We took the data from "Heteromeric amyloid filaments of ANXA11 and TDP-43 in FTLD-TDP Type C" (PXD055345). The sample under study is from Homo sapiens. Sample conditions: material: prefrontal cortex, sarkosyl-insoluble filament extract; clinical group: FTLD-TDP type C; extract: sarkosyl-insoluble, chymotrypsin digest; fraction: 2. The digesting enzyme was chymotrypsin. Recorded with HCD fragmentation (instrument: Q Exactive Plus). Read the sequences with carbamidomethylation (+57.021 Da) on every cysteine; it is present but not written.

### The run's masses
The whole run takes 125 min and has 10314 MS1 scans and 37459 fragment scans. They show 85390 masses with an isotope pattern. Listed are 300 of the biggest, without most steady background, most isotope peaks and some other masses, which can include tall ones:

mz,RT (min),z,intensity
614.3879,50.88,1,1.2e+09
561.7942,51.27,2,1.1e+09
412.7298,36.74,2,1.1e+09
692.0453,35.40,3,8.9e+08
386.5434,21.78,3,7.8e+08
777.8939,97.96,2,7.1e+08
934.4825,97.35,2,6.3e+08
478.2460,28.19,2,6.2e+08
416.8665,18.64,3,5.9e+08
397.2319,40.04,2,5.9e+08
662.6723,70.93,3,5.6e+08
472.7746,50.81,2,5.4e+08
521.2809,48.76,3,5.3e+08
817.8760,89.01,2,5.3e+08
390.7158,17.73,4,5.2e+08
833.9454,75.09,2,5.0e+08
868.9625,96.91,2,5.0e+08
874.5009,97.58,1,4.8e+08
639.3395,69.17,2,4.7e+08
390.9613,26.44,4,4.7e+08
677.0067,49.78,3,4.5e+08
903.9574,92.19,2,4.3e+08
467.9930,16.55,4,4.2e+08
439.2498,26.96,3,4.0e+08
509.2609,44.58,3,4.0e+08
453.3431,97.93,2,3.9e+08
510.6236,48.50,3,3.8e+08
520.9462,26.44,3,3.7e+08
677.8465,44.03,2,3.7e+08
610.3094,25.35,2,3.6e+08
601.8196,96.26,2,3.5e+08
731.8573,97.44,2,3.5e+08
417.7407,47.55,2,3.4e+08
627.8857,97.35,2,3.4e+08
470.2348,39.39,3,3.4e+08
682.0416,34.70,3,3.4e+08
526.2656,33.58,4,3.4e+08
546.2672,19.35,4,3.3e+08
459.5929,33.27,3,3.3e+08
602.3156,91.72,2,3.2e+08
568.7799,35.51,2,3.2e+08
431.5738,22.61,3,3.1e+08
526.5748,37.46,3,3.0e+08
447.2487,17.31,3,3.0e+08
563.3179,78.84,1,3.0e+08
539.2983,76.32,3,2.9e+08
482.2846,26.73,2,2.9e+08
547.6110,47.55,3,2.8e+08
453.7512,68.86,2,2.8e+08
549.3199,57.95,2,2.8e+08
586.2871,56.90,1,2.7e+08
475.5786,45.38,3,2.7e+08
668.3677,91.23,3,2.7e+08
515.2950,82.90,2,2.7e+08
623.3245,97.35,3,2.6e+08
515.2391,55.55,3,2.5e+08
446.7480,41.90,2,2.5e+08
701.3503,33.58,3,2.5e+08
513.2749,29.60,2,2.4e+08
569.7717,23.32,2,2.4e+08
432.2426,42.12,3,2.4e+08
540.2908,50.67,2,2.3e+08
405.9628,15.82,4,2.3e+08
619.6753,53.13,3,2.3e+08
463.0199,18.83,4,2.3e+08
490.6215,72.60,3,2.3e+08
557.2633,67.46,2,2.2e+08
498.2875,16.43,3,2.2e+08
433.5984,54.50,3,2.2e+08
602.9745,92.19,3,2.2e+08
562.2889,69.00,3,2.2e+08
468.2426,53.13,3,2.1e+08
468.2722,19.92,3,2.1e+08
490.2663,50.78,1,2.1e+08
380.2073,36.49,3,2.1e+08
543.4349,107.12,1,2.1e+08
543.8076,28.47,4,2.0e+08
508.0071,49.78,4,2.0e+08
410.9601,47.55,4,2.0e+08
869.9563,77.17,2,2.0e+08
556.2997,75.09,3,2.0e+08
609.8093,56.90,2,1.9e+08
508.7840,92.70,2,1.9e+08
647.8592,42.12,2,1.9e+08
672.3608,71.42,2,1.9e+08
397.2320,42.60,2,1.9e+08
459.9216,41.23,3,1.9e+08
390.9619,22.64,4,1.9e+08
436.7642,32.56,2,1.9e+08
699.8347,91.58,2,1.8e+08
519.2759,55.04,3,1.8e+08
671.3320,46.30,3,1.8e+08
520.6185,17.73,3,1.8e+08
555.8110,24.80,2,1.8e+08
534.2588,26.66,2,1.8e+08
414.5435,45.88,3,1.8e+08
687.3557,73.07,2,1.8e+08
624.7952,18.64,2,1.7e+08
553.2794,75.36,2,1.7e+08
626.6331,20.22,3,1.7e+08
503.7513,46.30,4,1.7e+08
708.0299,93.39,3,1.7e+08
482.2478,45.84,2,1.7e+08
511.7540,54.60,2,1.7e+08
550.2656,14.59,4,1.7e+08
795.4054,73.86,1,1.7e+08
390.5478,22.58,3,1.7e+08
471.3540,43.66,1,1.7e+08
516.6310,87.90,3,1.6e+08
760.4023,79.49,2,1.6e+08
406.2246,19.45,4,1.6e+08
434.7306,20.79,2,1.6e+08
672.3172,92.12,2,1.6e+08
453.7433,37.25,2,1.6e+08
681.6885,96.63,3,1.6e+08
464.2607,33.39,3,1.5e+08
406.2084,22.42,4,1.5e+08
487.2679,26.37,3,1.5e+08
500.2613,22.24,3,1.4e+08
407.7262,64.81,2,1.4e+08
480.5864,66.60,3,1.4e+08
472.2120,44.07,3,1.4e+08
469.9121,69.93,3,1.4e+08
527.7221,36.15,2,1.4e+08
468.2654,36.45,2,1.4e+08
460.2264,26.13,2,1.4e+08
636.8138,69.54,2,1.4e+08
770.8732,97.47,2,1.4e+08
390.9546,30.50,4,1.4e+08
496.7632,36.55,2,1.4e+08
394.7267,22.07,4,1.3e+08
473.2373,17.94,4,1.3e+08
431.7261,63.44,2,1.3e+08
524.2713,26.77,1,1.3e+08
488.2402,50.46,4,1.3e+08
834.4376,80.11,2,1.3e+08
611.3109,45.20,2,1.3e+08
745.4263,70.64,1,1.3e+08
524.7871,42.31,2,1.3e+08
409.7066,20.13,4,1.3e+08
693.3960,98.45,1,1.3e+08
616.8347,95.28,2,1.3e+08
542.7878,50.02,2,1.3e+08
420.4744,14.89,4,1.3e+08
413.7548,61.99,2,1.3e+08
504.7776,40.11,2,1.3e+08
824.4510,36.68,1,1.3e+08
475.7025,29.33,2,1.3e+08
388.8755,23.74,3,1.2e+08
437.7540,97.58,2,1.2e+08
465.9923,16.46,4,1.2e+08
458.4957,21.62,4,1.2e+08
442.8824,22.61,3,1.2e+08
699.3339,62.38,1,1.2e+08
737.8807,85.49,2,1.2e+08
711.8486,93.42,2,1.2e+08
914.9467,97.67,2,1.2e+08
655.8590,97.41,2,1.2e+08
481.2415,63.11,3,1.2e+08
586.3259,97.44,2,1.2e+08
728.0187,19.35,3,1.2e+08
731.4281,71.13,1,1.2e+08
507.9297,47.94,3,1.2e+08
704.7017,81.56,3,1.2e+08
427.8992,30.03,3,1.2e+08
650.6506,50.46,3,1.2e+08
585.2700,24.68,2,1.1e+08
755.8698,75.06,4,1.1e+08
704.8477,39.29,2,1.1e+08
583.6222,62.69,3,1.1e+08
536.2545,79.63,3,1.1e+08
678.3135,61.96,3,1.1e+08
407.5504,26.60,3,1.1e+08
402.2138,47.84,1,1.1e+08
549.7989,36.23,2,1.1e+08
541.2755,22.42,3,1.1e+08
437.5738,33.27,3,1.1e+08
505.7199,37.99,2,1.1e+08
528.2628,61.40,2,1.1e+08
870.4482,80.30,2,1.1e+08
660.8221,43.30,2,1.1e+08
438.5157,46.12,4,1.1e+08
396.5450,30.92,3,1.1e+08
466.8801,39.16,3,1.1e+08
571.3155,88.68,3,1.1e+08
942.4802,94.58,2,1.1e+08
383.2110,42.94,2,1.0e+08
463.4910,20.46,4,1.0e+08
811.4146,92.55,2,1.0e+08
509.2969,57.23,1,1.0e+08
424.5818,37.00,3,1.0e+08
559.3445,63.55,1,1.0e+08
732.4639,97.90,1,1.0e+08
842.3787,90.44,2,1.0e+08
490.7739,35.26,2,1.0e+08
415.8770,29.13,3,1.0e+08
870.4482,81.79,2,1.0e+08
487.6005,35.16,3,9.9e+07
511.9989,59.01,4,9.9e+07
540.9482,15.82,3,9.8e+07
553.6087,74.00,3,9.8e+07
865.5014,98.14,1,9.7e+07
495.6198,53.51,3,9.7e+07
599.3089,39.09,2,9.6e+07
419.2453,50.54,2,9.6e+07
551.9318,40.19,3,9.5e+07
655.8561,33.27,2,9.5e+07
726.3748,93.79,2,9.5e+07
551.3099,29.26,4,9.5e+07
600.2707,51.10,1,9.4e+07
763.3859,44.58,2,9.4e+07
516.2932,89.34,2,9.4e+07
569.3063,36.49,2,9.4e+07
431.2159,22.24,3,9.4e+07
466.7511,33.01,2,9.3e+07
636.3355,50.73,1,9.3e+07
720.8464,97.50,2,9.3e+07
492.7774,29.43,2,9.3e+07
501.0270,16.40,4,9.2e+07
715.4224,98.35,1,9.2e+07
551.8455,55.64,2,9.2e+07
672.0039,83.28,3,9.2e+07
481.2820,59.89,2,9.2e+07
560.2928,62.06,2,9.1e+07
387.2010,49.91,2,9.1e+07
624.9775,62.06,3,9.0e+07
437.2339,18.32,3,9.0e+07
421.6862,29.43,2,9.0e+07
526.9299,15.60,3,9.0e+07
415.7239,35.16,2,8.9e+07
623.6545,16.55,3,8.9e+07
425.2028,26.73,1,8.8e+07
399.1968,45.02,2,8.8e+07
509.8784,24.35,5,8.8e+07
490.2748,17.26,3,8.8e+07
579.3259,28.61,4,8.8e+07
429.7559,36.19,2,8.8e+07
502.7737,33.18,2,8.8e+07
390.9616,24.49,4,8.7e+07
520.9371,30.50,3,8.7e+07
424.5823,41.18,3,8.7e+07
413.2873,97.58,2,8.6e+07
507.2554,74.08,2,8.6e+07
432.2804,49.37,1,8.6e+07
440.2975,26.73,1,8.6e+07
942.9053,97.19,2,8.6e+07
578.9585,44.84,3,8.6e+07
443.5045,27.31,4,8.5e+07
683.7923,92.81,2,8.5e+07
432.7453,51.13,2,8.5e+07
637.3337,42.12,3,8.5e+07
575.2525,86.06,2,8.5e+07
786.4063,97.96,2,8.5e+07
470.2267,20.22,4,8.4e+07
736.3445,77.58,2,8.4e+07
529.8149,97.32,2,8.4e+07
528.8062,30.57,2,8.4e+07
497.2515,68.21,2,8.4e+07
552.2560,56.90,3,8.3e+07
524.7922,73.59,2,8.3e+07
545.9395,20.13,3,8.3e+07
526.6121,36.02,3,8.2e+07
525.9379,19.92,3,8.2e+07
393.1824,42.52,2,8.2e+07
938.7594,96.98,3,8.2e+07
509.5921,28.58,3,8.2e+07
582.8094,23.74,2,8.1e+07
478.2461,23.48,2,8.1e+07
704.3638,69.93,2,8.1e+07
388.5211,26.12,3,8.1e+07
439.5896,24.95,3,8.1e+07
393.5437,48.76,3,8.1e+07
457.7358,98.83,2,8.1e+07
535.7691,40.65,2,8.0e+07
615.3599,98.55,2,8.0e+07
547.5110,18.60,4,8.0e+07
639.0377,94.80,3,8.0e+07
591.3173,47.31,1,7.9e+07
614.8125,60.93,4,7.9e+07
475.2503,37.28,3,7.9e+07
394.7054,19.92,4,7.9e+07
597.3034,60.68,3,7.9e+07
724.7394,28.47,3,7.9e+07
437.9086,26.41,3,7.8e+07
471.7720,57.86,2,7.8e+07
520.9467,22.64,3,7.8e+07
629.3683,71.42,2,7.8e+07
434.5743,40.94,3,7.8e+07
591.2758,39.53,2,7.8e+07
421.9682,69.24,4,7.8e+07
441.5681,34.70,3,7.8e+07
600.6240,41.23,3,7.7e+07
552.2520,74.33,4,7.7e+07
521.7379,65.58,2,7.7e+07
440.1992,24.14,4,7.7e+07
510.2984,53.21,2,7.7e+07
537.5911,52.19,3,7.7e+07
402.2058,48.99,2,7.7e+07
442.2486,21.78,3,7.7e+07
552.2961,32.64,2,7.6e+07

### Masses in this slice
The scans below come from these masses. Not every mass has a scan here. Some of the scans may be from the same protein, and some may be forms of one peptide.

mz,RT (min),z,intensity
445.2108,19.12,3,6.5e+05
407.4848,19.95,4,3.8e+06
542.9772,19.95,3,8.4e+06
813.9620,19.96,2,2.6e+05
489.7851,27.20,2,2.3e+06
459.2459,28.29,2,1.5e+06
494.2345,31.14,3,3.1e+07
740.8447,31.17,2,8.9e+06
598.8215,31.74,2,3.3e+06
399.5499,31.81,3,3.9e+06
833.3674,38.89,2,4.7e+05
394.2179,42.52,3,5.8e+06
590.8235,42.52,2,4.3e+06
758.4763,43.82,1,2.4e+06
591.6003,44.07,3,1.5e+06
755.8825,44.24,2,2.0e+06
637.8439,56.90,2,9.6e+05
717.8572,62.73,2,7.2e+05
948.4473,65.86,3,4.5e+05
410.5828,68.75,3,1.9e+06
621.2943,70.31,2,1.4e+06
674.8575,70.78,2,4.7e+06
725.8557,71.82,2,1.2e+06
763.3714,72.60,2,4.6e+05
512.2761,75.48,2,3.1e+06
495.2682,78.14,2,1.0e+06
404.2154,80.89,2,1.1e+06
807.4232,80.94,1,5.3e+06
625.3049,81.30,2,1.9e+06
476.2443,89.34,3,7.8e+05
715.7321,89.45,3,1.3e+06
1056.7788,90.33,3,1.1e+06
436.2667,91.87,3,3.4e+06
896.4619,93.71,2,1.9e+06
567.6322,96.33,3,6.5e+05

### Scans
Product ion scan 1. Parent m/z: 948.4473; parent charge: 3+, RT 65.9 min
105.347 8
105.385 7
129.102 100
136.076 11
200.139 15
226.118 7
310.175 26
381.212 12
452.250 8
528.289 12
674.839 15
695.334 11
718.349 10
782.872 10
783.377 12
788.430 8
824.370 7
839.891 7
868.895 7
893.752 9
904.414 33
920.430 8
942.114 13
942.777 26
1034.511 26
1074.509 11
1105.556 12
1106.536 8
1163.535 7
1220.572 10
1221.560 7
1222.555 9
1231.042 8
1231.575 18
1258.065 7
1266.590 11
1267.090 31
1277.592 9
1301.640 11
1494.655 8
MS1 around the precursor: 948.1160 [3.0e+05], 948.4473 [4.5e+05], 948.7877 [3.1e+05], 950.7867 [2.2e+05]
Sequence: RQKDIFAMDDKSENEPIENEAAKY with an M+2 precursor
ID confidence: 98%
From: Succinate--CoA ligase [GDP-forming] subunit beta, mitochondrial (SUCLG2, Q96I99)
Assignments: {"310.175": "y2", "381.212": "y3", "452.250": "y4", "695.334": "y6", "824.370": "y7", "1034.511": "y9", "1163.535": "y10", "1277.592": "y11", "868.895": "y15^2", "528.289": "b4", "788.430": "b6", "1105.556": "b9", "1220.572": "b10", "674.839": "b11^2", "718.349": "b12^2", "782.872": "b13^2", "839.891": "b14^2", "904.414": "b15^2", "1266.590": "b22^2", "920.430": "y8-17", "1222.555": "b21-17^2", "1258.065": "b22-17^2", "942.114": "precursor-17^3", "200.139": "internal AK", "136.076": "immonium Y", "783.377": "b13^2 isotope", "1267.090": "b22^2 isotope"}

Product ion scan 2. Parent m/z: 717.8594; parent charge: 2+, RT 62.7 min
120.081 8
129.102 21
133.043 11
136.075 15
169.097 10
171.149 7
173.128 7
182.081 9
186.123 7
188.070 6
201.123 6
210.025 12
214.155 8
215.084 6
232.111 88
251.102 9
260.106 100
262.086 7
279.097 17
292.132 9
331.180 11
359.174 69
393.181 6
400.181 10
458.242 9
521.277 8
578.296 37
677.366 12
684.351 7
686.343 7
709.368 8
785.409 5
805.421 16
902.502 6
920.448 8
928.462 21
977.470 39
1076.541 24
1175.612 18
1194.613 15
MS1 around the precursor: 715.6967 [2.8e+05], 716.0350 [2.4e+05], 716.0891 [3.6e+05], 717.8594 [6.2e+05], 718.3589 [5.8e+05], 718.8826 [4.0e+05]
Sequence: CVVVGDGAVGKTCL
ID confidence: 99%
From: Ras-related C3 botulinum toxin substrate 1 (RAC1, P63000) (or a close relative)
Assignments: {"292.132": "y2", "393.181": "y3", "521.277": "y4", "578.296": "y5", "677.366": "y6", "805.421": "y8", "920.448": "y9", "977.470": "y10", "1076.541": "y11", "1175.612": "y12", "260.106": "b2", "359.174": "b3", "458.242": "b4", "133.043": "a1", "232.111": "a2", "331.180": "a3", "186.123": "internal GK", "262.086": "internal TC"}

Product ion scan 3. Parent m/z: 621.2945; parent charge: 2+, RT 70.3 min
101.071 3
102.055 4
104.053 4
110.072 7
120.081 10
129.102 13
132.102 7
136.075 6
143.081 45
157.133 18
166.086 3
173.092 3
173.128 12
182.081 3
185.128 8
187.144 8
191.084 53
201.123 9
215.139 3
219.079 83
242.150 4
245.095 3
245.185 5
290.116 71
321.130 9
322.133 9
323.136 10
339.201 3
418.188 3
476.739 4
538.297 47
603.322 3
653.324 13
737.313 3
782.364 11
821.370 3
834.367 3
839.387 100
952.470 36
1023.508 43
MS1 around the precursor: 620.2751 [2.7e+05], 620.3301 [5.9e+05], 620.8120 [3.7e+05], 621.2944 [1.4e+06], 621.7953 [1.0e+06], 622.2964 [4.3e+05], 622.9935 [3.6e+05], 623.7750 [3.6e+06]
Sequence: SMALGEDYRSL
ID confidence: 99%
From: Synapsin-3 (SYN3, O14994)
Assignments: {"132.102": "y1", "538.297": "y4", "653.324": "y5", "782.364": "y6", "839.387": "y7", "952.470": "y8", "476.739": "y8^2", "1023.508": "y9", "219.079": "b2", "290.116": "b3", "201.123": "y2-18", "821.370": "y7-18", "191.084": "a2", "157.133": "internal AL-28", "185.128": "internal AL", "242.150": "internal ALG", "102.055": "immonium E", "104.053": "immonium M", "136.075": "immonium Y"}

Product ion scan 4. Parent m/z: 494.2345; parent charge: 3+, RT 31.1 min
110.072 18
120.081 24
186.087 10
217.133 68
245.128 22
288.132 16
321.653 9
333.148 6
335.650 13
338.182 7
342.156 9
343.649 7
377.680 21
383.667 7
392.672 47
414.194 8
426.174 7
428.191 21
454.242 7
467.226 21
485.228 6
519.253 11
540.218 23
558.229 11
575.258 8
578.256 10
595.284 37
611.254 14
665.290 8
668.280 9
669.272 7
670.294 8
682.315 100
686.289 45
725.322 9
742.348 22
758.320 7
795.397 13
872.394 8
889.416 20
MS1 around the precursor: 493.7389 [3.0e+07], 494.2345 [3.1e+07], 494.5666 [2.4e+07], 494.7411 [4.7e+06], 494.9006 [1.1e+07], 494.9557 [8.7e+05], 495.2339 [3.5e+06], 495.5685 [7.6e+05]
Sequence: FGHSEQISQERY
ID confidence: 90%
From: Transmembrane protein 106B (TMEM106B, Q9NUM4)
Assignments: {"338.182": "y2", "467.226": "y3", "595.284": "y4", "682.315": "y5", "795.397": "y6", "342.156": "b3", "558.229": "b5", "686.289": "b6", "343.649": "b6^2", "578.256": "y4-17", "665.290": "y5-17", "333.148": "y5-17^2", "540.218": "b5-18", "668.280": "b6-18", "110.072": "immonium H", "120.081": "immonium F"}
Probable second peptide in the scan: PFSNSHNAL [z=2] - b2 245.128, y4 454.242, b6 670.294, y7 742.348, y8 889.416

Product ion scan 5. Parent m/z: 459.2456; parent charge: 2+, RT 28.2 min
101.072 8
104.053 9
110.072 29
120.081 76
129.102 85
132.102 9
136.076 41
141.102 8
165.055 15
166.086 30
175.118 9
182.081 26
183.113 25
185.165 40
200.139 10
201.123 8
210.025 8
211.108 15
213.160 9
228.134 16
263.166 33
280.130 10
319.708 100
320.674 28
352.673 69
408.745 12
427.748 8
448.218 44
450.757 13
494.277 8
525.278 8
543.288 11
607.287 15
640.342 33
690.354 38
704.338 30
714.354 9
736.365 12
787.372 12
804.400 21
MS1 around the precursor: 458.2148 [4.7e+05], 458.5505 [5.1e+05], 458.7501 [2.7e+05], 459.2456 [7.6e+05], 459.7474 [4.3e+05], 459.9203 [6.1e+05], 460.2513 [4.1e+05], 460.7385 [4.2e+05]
Sequence: LNGGKPANF
ID confidence: 99%
From: Succinate--CoA ligase [GDP-forming] subunit beta, mitochondrial (SUCLG2, Q96I99)
Assignments: {"166.086": "y1", "280.130": "y2", "448.218": "y4", "690.354": "y7", "804.400": "y8", "228.134": "b2", "787.372": "y8-17", "211.108": "b2-17", "200.139": "a2", "120.081": "immonium F"}

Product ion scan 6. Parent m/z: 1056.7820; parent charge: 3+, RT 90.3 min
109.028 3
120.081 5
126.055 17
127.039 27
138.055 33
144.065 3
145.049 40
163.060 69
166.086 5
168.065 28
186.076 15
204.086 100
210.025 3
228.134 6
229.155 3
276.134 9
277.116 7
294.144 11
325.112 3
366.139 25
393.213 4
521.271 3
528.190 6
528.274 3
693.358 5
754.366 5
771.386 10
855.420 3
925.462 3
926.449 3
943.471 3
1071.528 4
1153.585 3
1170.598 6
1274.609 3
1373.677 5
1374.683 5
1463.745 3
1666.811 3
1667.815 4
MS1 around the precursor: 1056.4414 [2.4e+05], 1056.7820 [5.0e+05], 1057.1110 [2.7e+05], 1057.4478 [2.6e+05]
Sequence: SVEVEN[Glycan:HexNAc2Hex8]ITAQVQF with an M+2 precursor
ID confidence: 90%
From: Transmembrane protein 106B (TMEM106B, Q9NUM4)
Assignments: {"166.086": "y1", "294.144": "y2", "393.213": "y3", "521.271": "y4", "693.358": "y6", "771.386": "b7", "943.471": "b9", "1071.528": "b10", "1170.598": "b11", "276.134": "y2-18", "277.116": "y2-17", "754.366": "b7-17", "925.462": "b9-18", "926.449": "b9-17", "138.055": "oxonium HexNAc fragment", "144.065": "oxonium HexNAc fragment", "168.065": "oxonium HexNAc-2H2O", "186.076": "oxonium HexNAc-H2O", "204.086": "oxonium HexNAc", "366.139": "oxonium HexHexNAc", "528.190": "oxonium Hex2HexNAc", "1463.745": "Y0", "1666.811": "Y1", "228.134": "internal NI", "120.081": "immonium F", "1667.815": "Y1 isotope"}

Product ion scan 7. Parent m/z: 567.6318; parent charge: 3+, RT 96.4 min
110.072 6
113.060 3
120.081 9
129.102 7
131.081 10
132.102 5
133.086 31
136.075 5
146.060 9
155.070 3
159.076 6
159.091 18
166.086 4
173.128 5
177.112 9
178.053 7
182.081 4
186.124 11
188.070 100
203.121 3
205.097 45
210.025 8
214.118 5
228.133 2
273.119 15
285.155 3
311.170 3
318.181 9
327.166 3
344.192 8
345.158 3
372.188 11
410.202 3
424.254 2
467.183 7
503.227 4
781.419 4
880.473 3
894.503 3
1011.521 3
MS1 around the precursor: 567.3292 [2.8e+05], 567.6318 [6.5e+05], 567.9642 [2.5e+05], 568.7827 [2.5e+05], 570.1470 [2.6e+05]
Sequence: SANVMVDGKPVNLGLW with an M+1 precursor
ID confidence: 85%
From: Ras-related C3 botulinum toxin substrate 1 (RAC1, P63000) (or a close relative)
Assignments: {"205.097": "y1", "318.181": "y2", "159.076": "b2", "273.119": "b3", "372.188": "b4", "503.227": "b5", "781.419": "y7-17", "131.081": "a2", "344.192": "a4", "285.155": "internal ANV", "311.170": "internal PVN", "345.158": "internal NVM", "424.254": "internal PVNL", "159.091": "immonium W"}

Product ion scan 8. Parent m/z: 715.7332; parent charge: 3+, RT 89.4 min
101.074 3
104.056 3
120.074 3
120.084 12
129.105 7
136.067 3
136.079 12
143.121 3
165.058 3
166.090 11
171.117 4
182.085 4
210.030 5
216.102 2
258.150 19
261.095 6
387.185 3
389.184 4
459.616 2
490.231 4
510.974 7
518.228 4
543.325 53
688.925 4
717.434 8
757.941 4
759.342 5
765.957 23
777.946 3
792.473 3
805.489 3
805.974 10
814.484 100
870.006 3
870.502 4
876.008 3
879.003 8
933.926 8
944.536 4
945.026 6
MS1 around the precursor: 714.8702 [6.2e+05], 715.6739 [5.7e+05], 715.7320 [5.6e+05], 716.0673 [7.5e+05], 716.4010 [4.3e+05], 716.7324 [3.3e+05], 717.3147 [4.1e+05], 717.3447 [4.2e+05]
Sequence: SGLMEPPGPSTPIVQRPRIL
ID confidence: 90%
From: Synapsin-3 (SYN3, O14994)
Assignments: {"688.925": "y12^2", "717.434": "y13^2", "765.957": "y14^2", "814.484": "y15^2", "879.003": "y16^2", "944.536": "y17^2", "258.150": "b3", "389.184": "b4", "518.228": "b5", "805.489": "y15-18^2", "805.974": "y15-17^2", "870.006": "y16-18^2", "870.502": "y16-17^2", "490.231": "a5"}

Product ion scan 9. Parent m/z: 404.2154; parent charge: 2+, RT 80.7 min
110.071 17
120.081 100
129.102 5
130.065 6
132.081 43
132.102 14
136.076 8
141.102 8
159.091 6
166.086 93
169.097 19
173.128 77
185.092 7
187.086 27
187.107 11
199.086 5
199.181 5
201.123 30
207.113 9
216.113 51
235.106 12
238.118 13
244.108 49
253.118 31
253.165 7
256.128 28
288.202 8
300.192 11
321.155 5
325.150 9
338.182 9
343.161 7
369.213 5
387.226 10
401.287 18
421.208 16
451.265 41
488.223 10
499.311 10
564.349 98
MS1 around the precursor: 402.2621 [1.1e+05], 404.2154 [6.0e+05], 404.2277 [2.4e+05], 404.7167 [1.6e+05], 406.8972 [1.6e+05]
Sequence: SLVSPASF
ID confidence: 95%
From: Ras-related C3 botulinum toxin substrate 1 (RAC1, P63000) (or a close relative)
Assignments: {"166.086": "y1", "253.118": "y2", "421.208": "y4", "201.123": "b2", "300.192": "b3", "387.226": "b4", "235.106": "y2-18", "369.213": "b4-18", "173.128": "a2", "141.102": "internal PA-28", "169.097": "internal PA", "185.092": "internal SP", "187.107": "internal VS", "238.118": "internal SPA-18", "256.128": "internal SPA", "343.161": "internal SPAS", "120.081": "immonium F"}

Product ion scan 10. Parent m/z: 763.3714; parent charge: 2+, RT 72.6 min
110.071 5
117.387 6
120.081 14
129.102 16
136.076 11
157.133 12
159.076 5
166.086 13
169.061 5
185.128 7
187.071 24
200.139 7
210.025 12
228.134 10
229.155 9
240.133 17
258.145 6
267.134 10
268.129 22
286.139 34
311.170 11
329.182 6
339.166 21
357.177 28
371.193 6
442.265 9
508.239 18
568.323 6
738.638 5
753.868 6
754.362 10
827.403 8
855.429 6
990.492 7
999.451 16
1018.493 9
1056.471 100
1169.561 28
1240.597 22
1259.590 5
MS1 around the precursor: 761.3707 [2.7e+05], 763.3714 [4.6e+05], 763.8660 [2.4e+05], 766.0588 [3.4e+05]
Sequence: EGVAIGGDRYPGSTF
ID confidence: 90%
From: ATP-citrate synthase (ACLY, P53396)
Assignments: {"166.086": "y1", "267.134": "y2", "508.239": "y5", "827.403": "y7", "999.451": "y9", "1056.471": "y10", "1169.561": "y11", "1240.597": "y12", "187.071": "b2", "286.139": "b3", "357.177": "b4", "855.429": "b9", "1018.493": "b10", "1259.590": "b13", "169.061": "b2-18", "268.129": "b3-18", "339.166": "b4-18", "159.076": "a2", "258.145": "a3", "329.182": "a4", "990.492": "a10", "754.362": "precursor-18^2", "157.133": "internal AI-28", "185.128": "internal AI", "228.134": "internal GVA", "120.081": "immonium F", "136.076": "immonium Y"}

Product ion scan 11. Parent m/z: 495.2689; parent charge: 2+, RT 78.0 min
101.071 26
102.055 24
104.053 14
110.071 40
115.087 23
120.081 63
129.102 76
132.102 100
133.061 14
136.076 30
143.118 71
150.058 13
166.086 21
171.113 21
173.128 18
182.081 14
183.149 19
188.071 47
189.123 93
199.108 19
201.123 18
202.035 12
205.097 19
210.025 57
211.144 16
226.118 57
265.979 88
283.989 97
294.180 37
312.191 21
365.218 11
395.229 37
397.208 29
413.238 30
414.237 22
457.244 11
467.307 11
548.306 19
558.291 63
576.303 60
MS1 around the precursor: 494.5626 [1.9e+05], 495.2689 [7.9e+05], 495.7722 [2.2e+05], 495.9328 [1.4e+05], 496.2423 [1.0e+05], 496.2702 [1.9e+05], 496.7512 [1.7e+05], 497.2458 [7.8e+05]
Sequence: TPITYPQGL
ID confidence: 99%
From: Ras-related C3 botulinum toxin substrate 1 (RAC1, P63000)
Assignments: {"132.102": "y1", "189.123": "y2", "414.237": "y4", "199.108": "b2", "312.191": "b3", "413.238": "b4", "576.303": "b5", "397.208": "y4-17", "294.180": "b3-18", "395.229": "b4-18", "558.291": "b5-18", "171.113": "a2", "548.306": "a5", "101.071": "immonium Q", "136.076": "immonium Y"}

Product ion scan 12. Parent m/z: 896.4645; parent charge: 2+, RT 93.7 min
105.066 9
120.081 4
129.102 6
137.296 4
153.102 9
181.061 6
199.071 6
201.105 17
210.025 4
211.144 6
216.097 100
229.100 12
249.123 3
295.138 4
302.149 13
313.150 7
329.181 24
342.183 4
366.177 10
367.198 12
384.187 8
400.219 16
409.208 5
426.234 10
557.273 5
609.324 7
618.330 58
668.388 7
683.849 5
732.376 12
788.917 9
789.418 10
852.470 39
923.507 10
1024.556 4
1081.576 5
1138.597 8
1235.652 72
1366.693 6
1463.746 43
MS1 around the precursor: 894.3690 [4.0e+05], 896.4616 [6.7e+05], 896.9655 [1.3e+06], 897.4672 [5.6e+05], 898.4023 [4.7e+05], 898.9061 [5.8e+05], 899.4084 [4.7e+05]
Sequence: SQLPMPGGTAPSPLRPW
ID confidence: 99%
From: Synapsin-3 (SYN3, O14994)
Assignments: {"302.149": "y2", "668.388": "y5", "852.470": "y7", "923.507": "y8", "1024.556": "y9", "1081.576": "y10", "1138.597": "y11", "1235.652": "y12", "618.330": "y12^2", "1366.693": "y13", "683.849": "y13^2", "1463.746": "y14", "732.376": "y14^2", "788.917": "y15^2", "216.097": "b2", "329.181": "b3", "426.234": "b4", "557.273": "b5", "609.324": "y12-18^2", "199.071": "b2-17", "409.208": "b4-17", "201.105": "internal PM-28", "211.144": "internal LP", "229.100": "internal PM", "313.150": "internal PGGT", "342.183": "internal LPM", "384.187": "internal PGGTA", "789.418": "y15^2 isotope"}

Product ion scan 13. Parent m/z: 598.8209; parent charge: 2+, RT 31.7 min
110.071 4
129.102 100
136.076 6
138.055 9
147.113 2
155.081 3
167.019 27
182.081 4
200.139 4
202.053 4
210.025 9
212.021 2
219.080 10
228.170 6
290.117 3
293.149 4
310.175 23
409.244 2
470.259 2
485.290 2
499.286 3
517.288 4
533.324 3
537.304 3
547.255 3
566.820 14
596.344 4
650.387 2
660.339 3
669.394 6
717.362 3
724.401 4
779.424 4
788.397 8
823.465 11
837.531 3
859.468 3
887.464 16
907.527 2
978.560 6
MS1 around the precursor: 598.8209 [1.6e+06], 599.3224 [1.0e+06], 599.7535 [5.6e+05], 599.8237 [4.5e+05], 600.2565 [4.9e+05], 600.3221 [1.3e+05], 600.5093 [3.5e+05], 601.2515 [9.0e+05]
Sequence: AM[Oxidation]AKEIGAVKY
ID confidence: 99%
From: Ras-related C3 botulinum toxin substrate 1 (RAC1, P63000)
Assignments: {"182.081": "y1", "310.175": "y2", "409.244": "y3", "537.304": "y5", "650.387": "y6", "779.424": "y7", "907.527": "y8", "978.560": "y9", "219.080": "b2", "290.117": "b3", "547.255": "b5", "660.339": "b6", "717.362": "b7", "788.397": "b8", "887.464": "b9", "293.149": "y2-17", "155.081": "b2-64", "596.344": "b6-64", "724.401": "b8-64", "823.465": "b9-64", "859.468": "a9", "566.820": "precursor-64^2", "136.076": "immonium Y"}

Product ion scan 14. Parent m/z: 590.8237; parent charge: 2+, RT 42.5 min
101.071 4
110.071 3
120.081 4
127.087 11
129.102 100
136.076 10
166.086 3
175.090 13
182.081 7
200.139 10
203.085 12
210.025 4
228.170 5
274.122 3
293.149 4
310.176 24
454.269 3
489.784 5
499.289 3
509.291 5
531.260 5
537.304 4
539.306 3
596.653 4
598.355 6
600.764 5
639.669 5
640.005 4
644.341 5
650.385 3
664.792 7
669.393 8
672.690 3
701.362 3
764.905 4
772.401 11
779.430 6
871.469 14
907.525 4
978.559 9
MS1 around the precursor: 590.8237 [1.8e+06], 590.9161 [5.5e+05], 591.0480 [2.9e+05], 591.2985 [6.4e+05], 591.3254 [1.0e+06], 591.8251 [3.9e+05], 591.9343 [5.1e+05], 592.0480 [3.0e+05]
Relative to scan 13, the neutral mass is about 15.99 Da lighter. Recurring here: scan 13's y1, y2, y5, y6, y7, y8 and y9. Shifted by that mass: scan 13's b2 to 203.085, b3 to 274.122, b5 to 531.260, b6 to 644.341, b7 to 701.362.
Sequence: AMAKEIGAVKY
ID confidence: 99%
From: Ras-related C3 botulinum toxin substrate 1 (RAC1, P63000)
Assignments: {"182.081": "y1", "310.176": "y2", "537.304": "y5", "650.385": "y6", "779.430": "y7", "907.525": "y8", "454.269": "y8^2", "978.559": "y9", "489.784": "y9^2", "203.085": "b2", "274.122": "b3", "531.260": "b5", "644.341": "b6", "701.362": "b7", "772.401": "b8", "871.469": "b9", "293.149": "y2-17", "175.090": "a2", "200.139": "internal AK", "228.170": "internal VK", "136.076": "immonium Y"}

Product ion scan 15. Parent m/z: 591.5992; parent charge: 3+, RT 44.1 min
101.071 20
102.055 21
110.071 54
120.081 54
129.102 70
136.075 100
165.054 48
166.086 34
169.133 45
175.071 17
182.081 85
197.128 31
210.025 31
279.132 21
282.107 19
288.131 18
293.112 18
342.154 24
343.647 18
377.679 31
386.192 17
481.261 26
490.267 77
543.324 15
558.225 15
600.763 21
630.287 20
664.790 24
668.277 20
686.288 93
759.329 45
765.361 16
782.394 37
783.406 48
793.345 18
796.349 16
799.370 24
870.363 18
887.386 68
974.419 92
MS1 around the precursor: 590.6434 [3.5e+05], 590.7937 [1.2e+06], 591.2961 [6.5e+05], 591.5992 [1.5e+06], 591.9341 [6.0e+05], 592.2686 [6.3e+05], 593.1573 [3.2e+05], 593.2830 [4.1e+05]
Relative to scan 4, the neutral mass is about 292.09 Da heavier. The peaks in common include scan 4's b3, b5, b6 and b6^2. Moved by the same mass: scan 4's y2 to 630.287 (y4 here), y3 to 759.329 (y5 here), y4 to 887.386 (y6 here), y5 to 974.419 (y7 here).
Sequence: FGHSEQISQERYQ[Deamidated]Y
ID confidence: 98%
From: Transmembrane protein 106B (TMEM106B, Q9NUM4)
Assignments: {"182.081": "y1", "630.287": "y4", "759.329": "y5", "887.386": "y6", "974.419": "y7", "342.154": "b3", "558.225": "b5", "686.288": "b6", "343.647": "b6^2", "799.370": "b7", "293.112": "y2-18", "870.363": "y6-17", "668.277": "b6-18", "101.071": "immonium Q", "102.055": "immonium E", "110.071": "immonium H", "120.081": "immonium F", "136.075": "immonium Y"}

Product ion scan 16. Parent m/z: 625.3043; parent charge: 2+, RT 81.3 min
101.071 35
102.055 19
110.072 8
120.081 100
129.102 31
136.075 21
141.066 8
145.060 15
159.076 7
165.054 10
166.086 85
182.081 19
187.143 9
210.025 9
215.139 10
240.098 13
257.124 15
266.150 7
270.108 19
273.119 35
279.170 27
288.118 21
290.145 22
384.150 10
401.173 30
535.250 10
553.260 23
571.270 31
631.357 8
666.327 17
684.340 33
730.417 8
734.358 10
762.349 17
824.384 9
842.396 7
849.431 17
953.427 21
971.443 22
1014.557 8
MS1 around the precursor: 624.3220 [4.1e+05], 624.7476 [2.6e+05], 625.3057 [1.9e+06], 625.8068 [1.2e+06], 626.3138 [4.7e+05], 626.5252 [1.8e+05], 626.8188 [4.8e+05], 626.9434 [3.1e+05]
Sequence: SGQQPSVGTEIF
ID confidence: 99%
From: Heterogeneous nuclear ribonucleoprotein Q (SYNCRIP, O60506)
Assignments: {"166.086": "y1", "279.170": "y2", "849.431": "y8", "145.060": "b2", "273.119": "b3", "401.173": "b4", "684.340": "b7", "842.396": "b9", "971.443": "b10", "384.150": "b4-17", "666.327": "b7-18", "824.384": "b9-18", "953.427": "b10-18", "141.066": "internal GT-18", "159.076": "internal GT", "257.124": "internal QQ", "270.108": "internal GTE-18", "288.118": "internal GTE", "571.270": "internal PSVGTE", "101.071": "immonium Q", "102.055": "immonium E", "120.081": "immonium F"}

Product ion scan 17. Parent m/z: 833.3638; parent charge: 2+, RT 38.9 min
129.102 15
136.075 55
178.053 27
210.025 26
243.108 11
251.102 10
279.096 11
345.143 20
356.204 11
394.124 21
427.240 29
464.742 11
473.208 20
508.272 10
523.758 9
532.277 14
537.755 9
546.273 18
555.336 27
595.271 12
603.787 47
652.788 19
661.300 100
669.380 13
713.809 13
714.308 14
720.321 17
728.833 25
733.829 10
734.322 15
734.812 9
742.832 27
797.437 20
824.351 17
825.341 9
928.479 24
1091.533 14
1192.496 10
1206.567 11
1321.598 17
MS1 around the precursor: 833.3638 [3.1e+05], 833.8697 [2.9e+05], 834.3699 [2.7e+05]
Sequence: RQAAKNQMYDDYY
ID confidence: 90%
From: Heterogeneous nuclear ribonucleoprotein Q (SYNCRIP, O60506)
Assignments: {"345.143": "y2", "356.204": "b3", "427.240": "b4", "555.336": "b5", "669.380": "b6", "797.437": "b7", "928.479": "b8", "464.742": "b8^2", "1091.533": "b9", "546.273": "b9^2", "1206.567": "b10", "603.787": "b10^2", "1321.598": "b11", "661.300": "b11^2", "742.832": "b12^2", "537.755": "b9-17^2", "595.271": "b10-17^2", "652.788": "b11-17^2", "733.829": "b12-18^2", "734.322": "b12-17^2", "243.108": "internal NQ", "251.102": "internal YD-28", "279.096": "internal YD", "394.124": "internal YDD", "136.075": "immonium Y"}

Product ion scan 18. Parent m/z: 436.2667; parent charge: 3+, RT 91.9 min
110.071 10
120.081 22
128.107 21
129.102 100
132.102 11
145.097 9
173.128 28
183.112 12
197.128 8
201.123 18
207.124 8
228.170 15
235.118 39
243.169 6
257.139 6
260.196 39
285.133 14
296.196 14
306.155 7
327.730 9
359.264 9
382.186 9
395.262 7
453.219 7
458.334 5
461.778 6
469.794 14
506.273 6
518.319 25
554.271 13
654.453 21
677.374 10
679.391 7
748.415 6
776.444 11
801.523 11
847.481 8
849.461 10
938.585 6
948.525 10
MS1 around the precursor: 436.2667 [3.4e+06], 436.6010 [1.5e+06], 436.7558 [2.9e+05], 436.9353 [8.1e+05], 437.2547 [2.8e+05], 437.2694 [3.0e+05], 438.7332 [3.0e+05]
Sequence: VTAPHFPVVVKL
ID confidence: 99%
From: Synapsin-3 (SYN3, O14994)
Assignments: {"132.102": "y1", "260.196": "y2", "359.264": "y3", "458.334": "y4", "654.453": "y6", "327.730": "y6^2", "801.523": "y7", "938.585": "y8", "469.794": "y8^2", "518.319": "y9^2", "201.123": "b2", "506.273": "b5", "849.461": "b8", "948.525": "b9", "243.169": "y2-17", "183.112": "b2-18", "173.128": "a2", "197.128": "internal PV", "207.124": "internal PH-28", "228.170": "internal VK", "235.118": "internal PH", "257.139": "internal HF-28", "285.133": "internal HF", "296.196": "internal PVV", "306.155": "internal APH", "382.186": "internal PHF", "395.262": "internal PVVV", "677.374": "internal PHFPVV", "110.071": "immonium H", "120.081": "immonium F"}

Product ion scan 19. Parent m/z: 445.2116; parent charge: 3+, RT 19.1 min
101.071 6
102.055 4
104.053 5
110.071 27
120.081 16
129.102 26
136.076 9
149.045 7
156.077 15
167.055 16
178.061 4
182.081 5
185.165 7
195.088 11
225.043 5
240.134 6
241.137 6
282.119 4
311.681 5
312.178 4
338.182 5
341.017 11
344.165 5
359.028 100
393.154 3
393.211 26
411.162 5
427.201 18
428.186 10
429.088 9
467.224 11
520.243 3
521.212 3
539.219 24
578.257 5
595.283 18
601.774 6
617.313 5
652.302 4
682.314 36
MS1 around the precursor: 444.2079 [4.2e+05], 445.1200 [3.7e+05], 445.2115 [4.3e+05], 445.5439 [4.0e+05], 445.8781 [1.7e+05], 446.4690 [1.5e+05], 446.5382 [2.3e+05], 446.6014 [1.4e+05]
Relative to scan 4, this peptide measures about 147.07 Da lighter. Recurring here: scan 4's y2, y3, y4 and y5. Moved by the same mass: scan 4's b3 to 195.088 (b2 here), b5 to 411.162 (b4 here), b6 to 539.219 (b5 here).
Sequence: GHSEQISQERY
ID confidence: 90%
From: Transmembrane protein 106B (TMEM106B, Q9NUM4)
Assignments: {"182.081": "y1", "338.182": "y2", "467.224": "y3", "595.283": "y4", "682.314": "y5", "195.088": "b2", "282.119": "b3", "411.162": "b4", "539.219": "b5", "652.302": "b6", "578.257": "y4-17", "393.154": "b4-18", "521.212": "b5-18", "101.071": "immonium Q", "102.055": "immonium E", "110.071": "immonium H", "136.076": "immonium Y"}

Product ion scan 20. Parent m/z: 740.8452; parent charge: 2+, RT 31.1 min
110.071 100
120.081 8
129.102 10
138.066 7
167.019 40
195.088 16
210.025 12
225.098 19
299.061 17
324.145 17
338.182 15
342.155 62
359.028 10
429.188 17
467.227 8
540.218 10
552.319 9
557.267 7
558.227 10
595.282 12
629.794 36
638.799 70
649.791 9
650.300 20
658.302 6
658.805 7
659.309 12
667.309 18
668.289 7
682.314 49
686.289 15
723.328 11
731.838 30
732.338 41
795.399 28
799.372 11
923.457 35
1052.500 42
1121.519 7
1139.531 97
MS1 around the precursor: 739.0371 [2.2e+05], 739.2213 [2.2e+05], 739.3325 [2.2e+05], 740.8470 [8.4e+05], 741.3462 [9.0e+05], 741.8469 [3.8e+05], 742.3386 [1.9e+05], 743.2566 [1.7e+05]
The same neutral mass as scan 4, at another charge and at about the same time. Shared peaks include that scan's b3, b5, b6, y2, y3, y4, y5 and y6.
Sequence: FGHSEQISQERY
ID confidence: 99%
From: Transmembrane protein 106B (TMEM106B, Q9NUM4)
Assignments: {"338.182": "y2", "467.227": "y3", "595.282": "y4", "682.314": "y5", "795.399": "y6", "923.457": "y7", "1052.500": "y8", "1139.531": "y9", "638.799": "y10^2", "667.309": "y11^2", "342.155": "b3", "429.188": "b4", "558.227": "b5", "686.289": "b6", "799.372": "b7", "650.300": "b11^2", "1121.519": "y9-18", "629.794": "y10-18^2", "658.302": "y11-18^2", "324.145": "b3-18", "540.218": "b5-18", "731.838": "precursor-18^2", "195.088": "internal GH", "225.098": "internal HS", "110.071": "immonium H", "120.081": "immonium F", "658.805": "y11-18^2 isotope", "732.338": "precursor-18^2 isotope"}

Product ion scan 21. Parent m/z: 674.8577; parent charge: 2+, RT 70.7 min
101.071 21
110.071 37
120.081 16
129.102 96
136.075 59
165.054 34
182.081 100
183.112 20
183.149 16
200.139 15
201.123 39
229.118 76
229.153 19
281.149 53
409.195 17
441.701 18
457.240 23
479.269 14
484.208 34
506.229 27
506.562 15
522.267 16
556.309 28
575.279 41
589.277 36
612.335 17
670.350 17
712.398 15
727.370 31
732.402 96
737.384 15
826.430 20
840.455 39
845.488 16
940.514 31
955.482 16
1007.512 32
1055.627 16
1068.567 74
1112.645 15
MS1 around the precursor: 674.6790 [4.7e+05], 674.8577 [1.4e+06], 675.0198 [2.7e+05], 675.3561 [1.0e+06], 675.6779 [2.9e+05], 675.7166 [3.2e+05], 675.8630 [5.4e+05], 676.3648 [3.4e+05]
Sequence: LDLGGGVKEAQVY
ID confidence: 99%
From: Succinate--CoA ligase [GDP-forming] subunit beta, mitochondrial (SUCLG2, Q96I99)
Assignments: {"182.081": "y1", "281.149": "y2", "737.384": "y6", "1007.512": "y10", "229.118": "b2", "612.335": "b7", "940.514": "b10", "1068.567": "b11", "201.123": "a2", "457.240": "internal KEAQ", "101.071": "immonium Q", "136.075": "immonium Y"}

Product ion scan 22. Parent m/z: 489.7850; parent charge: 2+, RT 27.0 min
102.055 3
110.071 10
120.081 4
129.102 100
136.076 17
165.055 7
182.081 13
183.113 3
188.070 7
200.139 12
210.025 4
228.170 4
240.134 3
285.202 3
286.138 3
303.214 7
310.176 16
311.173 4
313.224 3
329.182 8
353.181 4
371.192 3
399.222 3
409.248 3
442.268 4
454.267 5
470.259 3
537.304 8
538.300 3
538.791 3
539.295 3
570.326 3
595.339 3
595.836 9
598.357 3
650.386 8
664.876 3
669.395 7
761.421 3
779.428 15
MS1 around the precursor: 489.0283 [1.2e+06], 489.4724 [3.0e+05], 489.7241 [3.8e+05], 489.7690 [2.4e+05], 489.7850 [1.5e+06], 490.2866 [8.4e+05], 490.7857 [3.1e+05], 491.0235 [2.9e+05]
Relative to scan 14, this peptide measures about 202.08 Da lighter. The peaks in common include that scan's y1, y2, y5, y6, y7 and y8^2. Shifted by that mass: scan 14's b5 to 329.182 (b3 here), b6 to 442.268 (b4 here), b8 to 570.326 (b6 here), b9 to 669.395 (b7 here).
Sequence: AKEIGAVKY
ID confidence: 99%
From: Ras-related C3 botulinum toxin substrate 1 (RAC1, P63000)
Assignments: {"182.081": "y1", "310.176": "y2", "409.248": "y3", "537.304": "y5", "650.386": "y6", "779.428": "y7", "454.267": "y8^2", "200.139": "b2", "329.182": "b3", "442.268": "b4", "570.326": "b6", "669.395": "b7", "761.421": "y7-18", "183.113": "b2-17", "311.173": "b3-18", "371.192": "internal EIGA", "102.055": "immonium E", "136.076": "immonium Y"}

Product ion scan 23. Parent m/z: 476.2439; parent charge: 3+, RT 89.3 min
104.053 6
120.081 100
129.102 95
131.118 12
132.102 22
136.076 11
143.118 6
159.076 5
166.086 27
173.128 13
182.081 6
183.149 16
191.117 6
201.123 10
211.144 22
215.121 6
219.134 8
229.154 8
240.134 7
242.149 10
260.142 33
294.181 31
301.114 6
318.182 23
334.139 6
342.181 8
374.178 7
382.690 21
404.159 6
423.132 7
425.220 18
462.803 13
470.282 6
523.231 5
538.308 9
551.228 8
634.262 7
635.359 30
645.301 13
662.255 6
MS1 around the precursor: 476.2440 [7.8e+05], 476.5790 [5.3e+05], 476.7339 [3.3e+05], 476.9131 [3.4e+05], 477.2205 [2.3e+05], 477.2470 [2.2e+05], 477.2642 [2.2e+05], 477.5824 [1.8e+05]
Sequence: IQKCDFPIMKF
ID confidence: 99%
From: Lactoylglutathione lyase (GLO1, Q04760)
Assignments: {"166.086": "y1", "294.181": "y2", "425.220": "y3", "538.308": "y4", "635.359": "y5", "318.182": "y5^2", "242.149": "b2", "645.301": "b5", "183.149": "internal PI-28", "211.144": "internal PI", "260.142": "internal MK", "342.181": "internal PIM", "404.159": "internal KCD", "423.132": "internal CDF", "470.282": "internal PIMK", "551.228": "internal KCDF", "104.053": "immonium M", "120.081": "immonium F"}

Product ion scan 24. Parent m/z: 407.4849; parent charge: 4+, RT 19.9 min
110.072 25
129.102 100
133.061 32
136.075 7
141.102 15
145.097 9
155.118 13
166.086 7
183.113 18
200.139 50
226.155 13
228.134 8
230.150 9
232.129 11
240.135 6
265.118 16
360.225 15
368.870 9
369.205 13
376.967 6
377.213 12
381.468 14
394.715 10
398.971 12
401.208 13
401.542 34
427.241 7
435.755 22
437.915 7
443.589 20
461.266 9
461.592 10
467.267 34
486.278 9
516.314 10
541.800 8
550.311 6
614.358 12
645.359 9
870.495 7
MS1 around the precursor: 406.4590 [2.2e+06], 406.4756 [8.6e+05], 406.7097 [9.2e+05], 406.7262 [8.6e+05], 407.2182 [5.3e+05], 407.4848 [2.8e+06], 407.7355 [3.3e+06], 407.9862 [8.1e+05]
Sequence: NLATKQTPKEGVKVN
ID confidence: 99%
From: Succinate--CoA ligase [GDP-forming] subunit beta, mitochondrial (SUCLG2, Q96I99)
Assignments: {"133.061": "y1", "232.129": "y2", "360.225": "y3", "230.150": "y4^2", "516.314": "y5", "645.359": "y6", "870.495": "y8", "435.755": "y8^2", "486.278": "y9^2", "550.311": "y10^2", "614.358": "y11^2", "443.589": "y12^3", "467.267": "y13^3", "228.134": "b2", "427.241": "y8-17^2", "541.800": "y10-17^2", "200.139": "a2", "226.155": "internal PK"}

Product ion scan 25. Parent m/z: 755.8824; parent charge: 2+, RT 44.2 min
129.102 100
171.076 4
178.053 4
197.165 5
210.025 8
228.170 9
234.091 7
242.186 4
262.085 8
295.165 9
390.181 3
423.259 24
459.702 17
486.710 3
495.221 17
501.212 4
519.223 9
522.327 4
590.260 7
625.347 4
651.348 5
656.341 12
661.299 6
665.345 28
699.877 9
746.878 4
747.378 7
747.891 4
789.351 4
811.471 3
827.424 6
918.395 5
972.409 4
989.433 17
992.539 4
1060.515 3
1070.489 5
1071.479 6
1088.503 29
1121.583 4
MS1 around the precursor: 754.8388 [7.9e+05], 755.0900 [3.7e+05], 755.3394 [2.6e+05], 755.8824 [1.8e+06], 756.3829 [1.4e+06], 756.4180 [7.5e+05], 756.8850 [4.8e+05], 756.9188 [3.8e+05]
Sequence: CTKEAAQEAVKLY
ID confidence: 99%
From: Heterogeneous nuclear ribonucleoprotein Q (SYNCRIP, O60506)
Assignments: {"295.165": "y2", "423.259": "y3", "522.327": "y4", "992.539": "y9", "1121.583": "y10", "625.347": "y11^2", "262.085": "b2", "390.181": "b3", "519.223": "b4", "590.260": "b5", "661.299": "b6", "789.351": "b7", "918.395": "b8", "459.702": "b8^2", "989.433": "b9", "495.221": "b9^2", "1088.503": "b10", "665.345": "b12^2", "501.212": "b4-18", "972.409": "b9-17", "486.710": "b9-17^2", "1070.489": "b10-18", "1071.479": "b10-17", "656.341": "b12-18^2", "234.091": "a2", "746.878": "precursor-18^2", "228.170": "internal VK", "242.186": "internal KL", "747.378": "precursor-18^2 isotope"}

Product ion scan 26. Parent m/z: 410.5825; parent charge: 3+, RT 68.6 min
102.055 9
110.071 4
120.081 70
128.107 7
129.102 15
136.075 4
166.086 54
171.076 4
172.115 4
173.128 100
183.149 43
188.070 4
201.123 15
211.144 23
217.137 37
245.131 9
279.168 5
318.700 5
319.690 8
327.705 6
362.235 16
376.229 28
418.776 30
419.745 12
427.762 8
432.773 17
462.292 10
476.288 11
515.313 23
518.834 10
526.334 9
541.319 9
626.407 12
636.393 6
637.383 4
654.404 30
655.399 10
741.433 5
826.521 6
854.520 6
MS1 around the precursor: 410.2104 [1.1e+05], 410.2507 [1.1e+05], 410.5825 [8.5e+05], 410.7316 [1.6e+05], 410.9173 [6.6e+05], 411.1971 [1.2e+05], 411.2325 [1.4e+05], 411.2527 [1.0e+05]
Sequence: SIARGQKIPIF
ID confidence: 90%
Assignments: {"166.086": "y1", "279.168": "y2", "376.229": "y3", "515.313": "y9^2", "201.123": "b2", "741.433": "b7", "854.520": "b8", "427.762": "b8^2", "476.288": "b9^2", "173.128": "a2", "826.521": "a8", "183.149": "internal IP-28", "211.144": "internal IP", "120.081": "immonium F"}

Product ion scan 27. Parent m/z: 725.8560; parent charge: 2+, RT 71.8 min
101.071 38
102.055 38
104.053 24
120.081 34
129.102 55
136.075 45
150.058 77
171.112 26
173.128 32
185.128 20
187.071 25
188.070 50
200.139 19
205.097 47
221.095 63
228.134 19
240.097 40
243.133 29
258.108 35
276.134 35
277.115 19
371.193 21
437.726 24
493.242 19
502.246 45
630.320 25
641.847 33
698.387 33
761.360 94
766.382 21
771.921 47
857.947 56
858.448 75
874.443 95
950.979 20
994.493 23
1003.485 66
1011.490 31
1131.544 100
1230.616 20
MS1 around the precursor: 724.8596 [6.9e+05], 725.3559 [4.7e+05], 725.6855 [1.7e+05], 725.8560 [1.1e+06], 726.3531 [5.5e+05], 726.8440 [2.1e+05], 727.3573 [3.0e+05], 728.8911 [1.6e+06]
Sequence: KANTGSAMLEQVAM
ID confidence: 99%
From: Synapsin-3 (SYN3, O14994)
Assignments: {"150.058": "y1", "221.095": "y2", "200.139": "b2", "630.320": "b7", "761.360": "b8", "874.443": "b9", "437.726": "b9^2", "1003.485": "b10", "502.246": "b10^2", "1131.544": "b11", "1230.616": "b12", "493.242": "b10-18^2", "171.112": "internal VA", "228.134": "internal QV", "240.097": "internal EQ-18", "243.133": "internal LE", "258.108": "internal EQ", "371.193": "internal LEQ", "101.071": "immonium Q", "102.055": "immonium E", "104.053": "immonium M"}

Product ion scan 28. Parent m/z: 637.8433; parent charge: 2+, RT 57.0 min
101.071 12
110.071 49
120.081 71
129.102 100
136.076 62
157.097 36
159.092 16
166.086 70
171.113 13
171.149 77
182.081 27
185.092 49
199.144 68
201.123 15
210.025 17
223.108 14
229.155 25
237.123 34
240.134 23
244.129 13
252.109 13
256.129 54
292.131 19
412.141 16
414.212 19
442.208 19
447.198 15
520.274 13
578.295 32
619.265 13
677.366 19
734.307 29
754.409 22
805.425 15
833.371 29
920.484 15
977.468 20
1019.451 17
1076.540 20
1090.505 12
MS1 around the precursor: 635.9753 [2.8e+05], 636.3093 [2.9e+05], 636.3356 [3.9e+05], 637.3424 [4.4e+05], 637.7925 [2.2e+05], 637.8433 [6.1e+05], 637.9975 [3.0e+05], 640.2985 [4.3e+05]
Compared with scan 2, the neutral mass is about 160.03 Da lighter. Recurring here: scan 2's y2, y5, y6, y8, y10 and y11. Moved by the same mass: scan 2's b3 to 199.144 (b2 here).
Sequence: VVVGDGAVGKTCL
ID confidence: 99%
From: Ras-related C3 botulinum toxin substrate 1 (RAC1, P63000) (or a close relative)
Assignments: {"292.131": "y2", "578.295": "y5", "677.366": "y6", "805.425": "y8", "977.468": "y10", "1076.540": "y11", "199.144": "b2", "754.409": "b9", "171.149": "a2"}

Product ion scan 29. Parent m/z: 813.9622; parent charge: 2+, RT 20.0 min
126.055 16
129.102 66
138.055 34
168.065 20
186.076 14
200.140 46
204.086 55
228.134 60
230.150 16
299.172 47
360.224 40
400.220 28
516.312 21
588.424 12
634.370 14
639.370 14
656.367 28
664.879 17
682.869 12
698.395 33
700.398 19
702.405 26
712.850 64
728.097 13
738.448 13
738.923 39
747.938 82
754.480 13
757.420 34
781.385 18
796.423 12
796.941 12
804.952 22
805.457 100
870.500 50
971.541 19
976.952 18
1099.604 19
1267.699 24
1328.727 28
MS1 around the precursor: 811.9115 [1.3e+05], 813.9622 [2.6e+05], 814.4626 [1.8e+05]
Same neutral mass as scan 24, at another charge and at about the same time. Recurring here: scan 24's b2, y3, y5 and y8.
Sequence: NLATKQTPKEGVKVN
ID confidence: 99%
From: Succinate--CoA ligase [GDP-forming] subunit beta, mitochondrial (SUCLG2, Q96I99)
Assignments: {"360.224": "y3", "516.312": "y5", "870.500": "y8", "971.541": "y9", "1099.604": "y10", "1328.727": "y12", "664.879": "y12^2", "700.398": "y13^2", "228.134": "b2", "299.172": "b3", "400.220": "b4", "656.367": "b6", "757.420": "b7", "1267.699": "b12", "698.395": "b13^2", "747.938": "b14^2", "738.923": "b14-18^2", "200.140": "a2", "804.952": "precursor-18^2", "805.457": "precursor-17^2", "230.150": "internal TK"}

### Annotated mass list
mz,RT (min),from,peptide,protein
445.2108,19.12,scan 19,GHSEQISQERY,TMEM106B
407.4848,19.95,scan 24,NLATKQTPKEGVKVN,SUCLG2
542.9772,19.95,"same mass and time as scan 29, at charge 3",NLATKQTPKEGVKVN,SUCLG2
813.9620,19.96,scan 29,NLATKQTPKEGVKVN,SUCLG2
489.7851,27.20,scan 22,AKEIGAVKY,RAC1
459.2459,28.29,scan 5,LNGGKPANF,SUCLG2
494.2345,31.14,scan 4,FGHSEQISQERY,TMEM106B
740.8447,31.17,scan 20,FGHSEQISQERY,TMEM106B
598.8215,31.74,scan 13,AM[Oxidation]AKEIGAVKY,RAC1
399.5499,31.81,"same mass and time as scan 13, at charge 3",AM[Oxidation]AKEIGAVKY,RAC1
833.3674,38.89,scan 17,RQAAKNQMYDDYY,SYNCRIP
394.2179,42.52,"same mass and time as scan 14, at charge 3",AMAKEIGAVKY,RAC1
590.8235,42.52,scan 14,AMAKEIGAVKY,RAC1
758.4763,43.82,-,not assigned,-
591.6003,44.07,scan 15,FGHSEQISQERYQ[Deamidated]Y,TMEM106B
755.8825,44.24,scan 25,CTKEAAQEAVKLY,SYNCRIP
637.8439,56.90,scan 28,VVVGDGAVGKTCL,RAC1 (or a close relative)
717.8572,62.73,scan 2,CVVVGDGAVGKTCL,RAC1 (or a close relative)
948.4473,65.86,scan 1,RQKDIFAMDDKSENEPIENEAAKY with an M+2 precursor,SUCLG2
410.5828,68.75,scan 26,SIARGQKIPIF,-
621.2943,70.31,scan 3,SMALGEDYRSL,SYN3
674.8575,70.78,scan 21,LDLGGGVKEAQVY,SUCLG2
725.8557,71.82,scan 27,KANTGSAMLEQVAM,SYN3
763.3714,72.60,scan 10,EGVAIGGDRYPGSTF,ACLY
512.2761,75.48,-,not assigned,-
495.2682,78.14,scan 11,TPITYPQGL,RAC1
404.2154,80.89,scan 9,SLVSPASF,RAC1 (or a close relative)
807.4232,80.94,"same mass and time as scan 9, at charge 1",SLVSPASF,RAC1 (or a close relative)
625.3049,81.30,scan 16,SGQQPSVGTEIF,SYNCRIP
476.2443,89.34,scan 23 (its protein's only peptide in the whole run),IQKCDFPIMKF,GLO1 (rests on one peptide)
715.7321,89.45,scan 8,SGLMEPPGPSTPIVQRPRIL,SYN3
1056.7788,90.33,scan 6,SVEVEN[Glycan:HexNAc2Hex8]ITAQVQF with an M+2 precursor,TMEM106B
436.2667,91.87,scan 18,VTAPHFPVVVKL,SYN3
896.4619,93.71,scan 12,SQLPMPGGTAPSPLRPW,SYN3
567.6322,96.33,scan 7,SANVMVDGKPVNLGLW with an M+1 precursor,RAC1 (or a close relative)

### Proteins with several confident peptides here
- Scans 1, 5, 21, 24 and 29: 4 peptides of Succinate--CoA ligase [GDP-forming] subunit beta, mitochondrial (SUCLG2, Q96I99). These scans cover residues 124-138, 269-292 and 322-343 of its 432 residues.
- Scans 2, 7, 9, 11, 13, 14, 22 and 28: 7 peptides of Ras-related C3 botulinum toxin substrate 1 (RAC1, P63000). These scans cover residues 6-19, 41-56, 83-90 and 135-154 of its 192 residues. 4 of the peptides could also come from a close relative.
- Scans 3, 8, 12, 18 and 27: 5 peptides of Synapsin-3 (SYN3, O14994). These scans cover residues 75-94, 170-180, 238-249, 315-328 and 394-410 of its 580 residues.
- Scans 4, 6, 15, 19 and 20: 4 peptides of Transmembrane protein 106B (TMEM106B, Q9NUM4). These scans cover residues 159-171 and 237-250 of its 274 residues.
- Scans 16, 17 and 25: 3 peptides of Heterogeneous nuclear ribonucleoprotein Q (SYNCRIP, O60506). These scans cover residues 154-165, 211-223 and 420-432 of its 623 residues.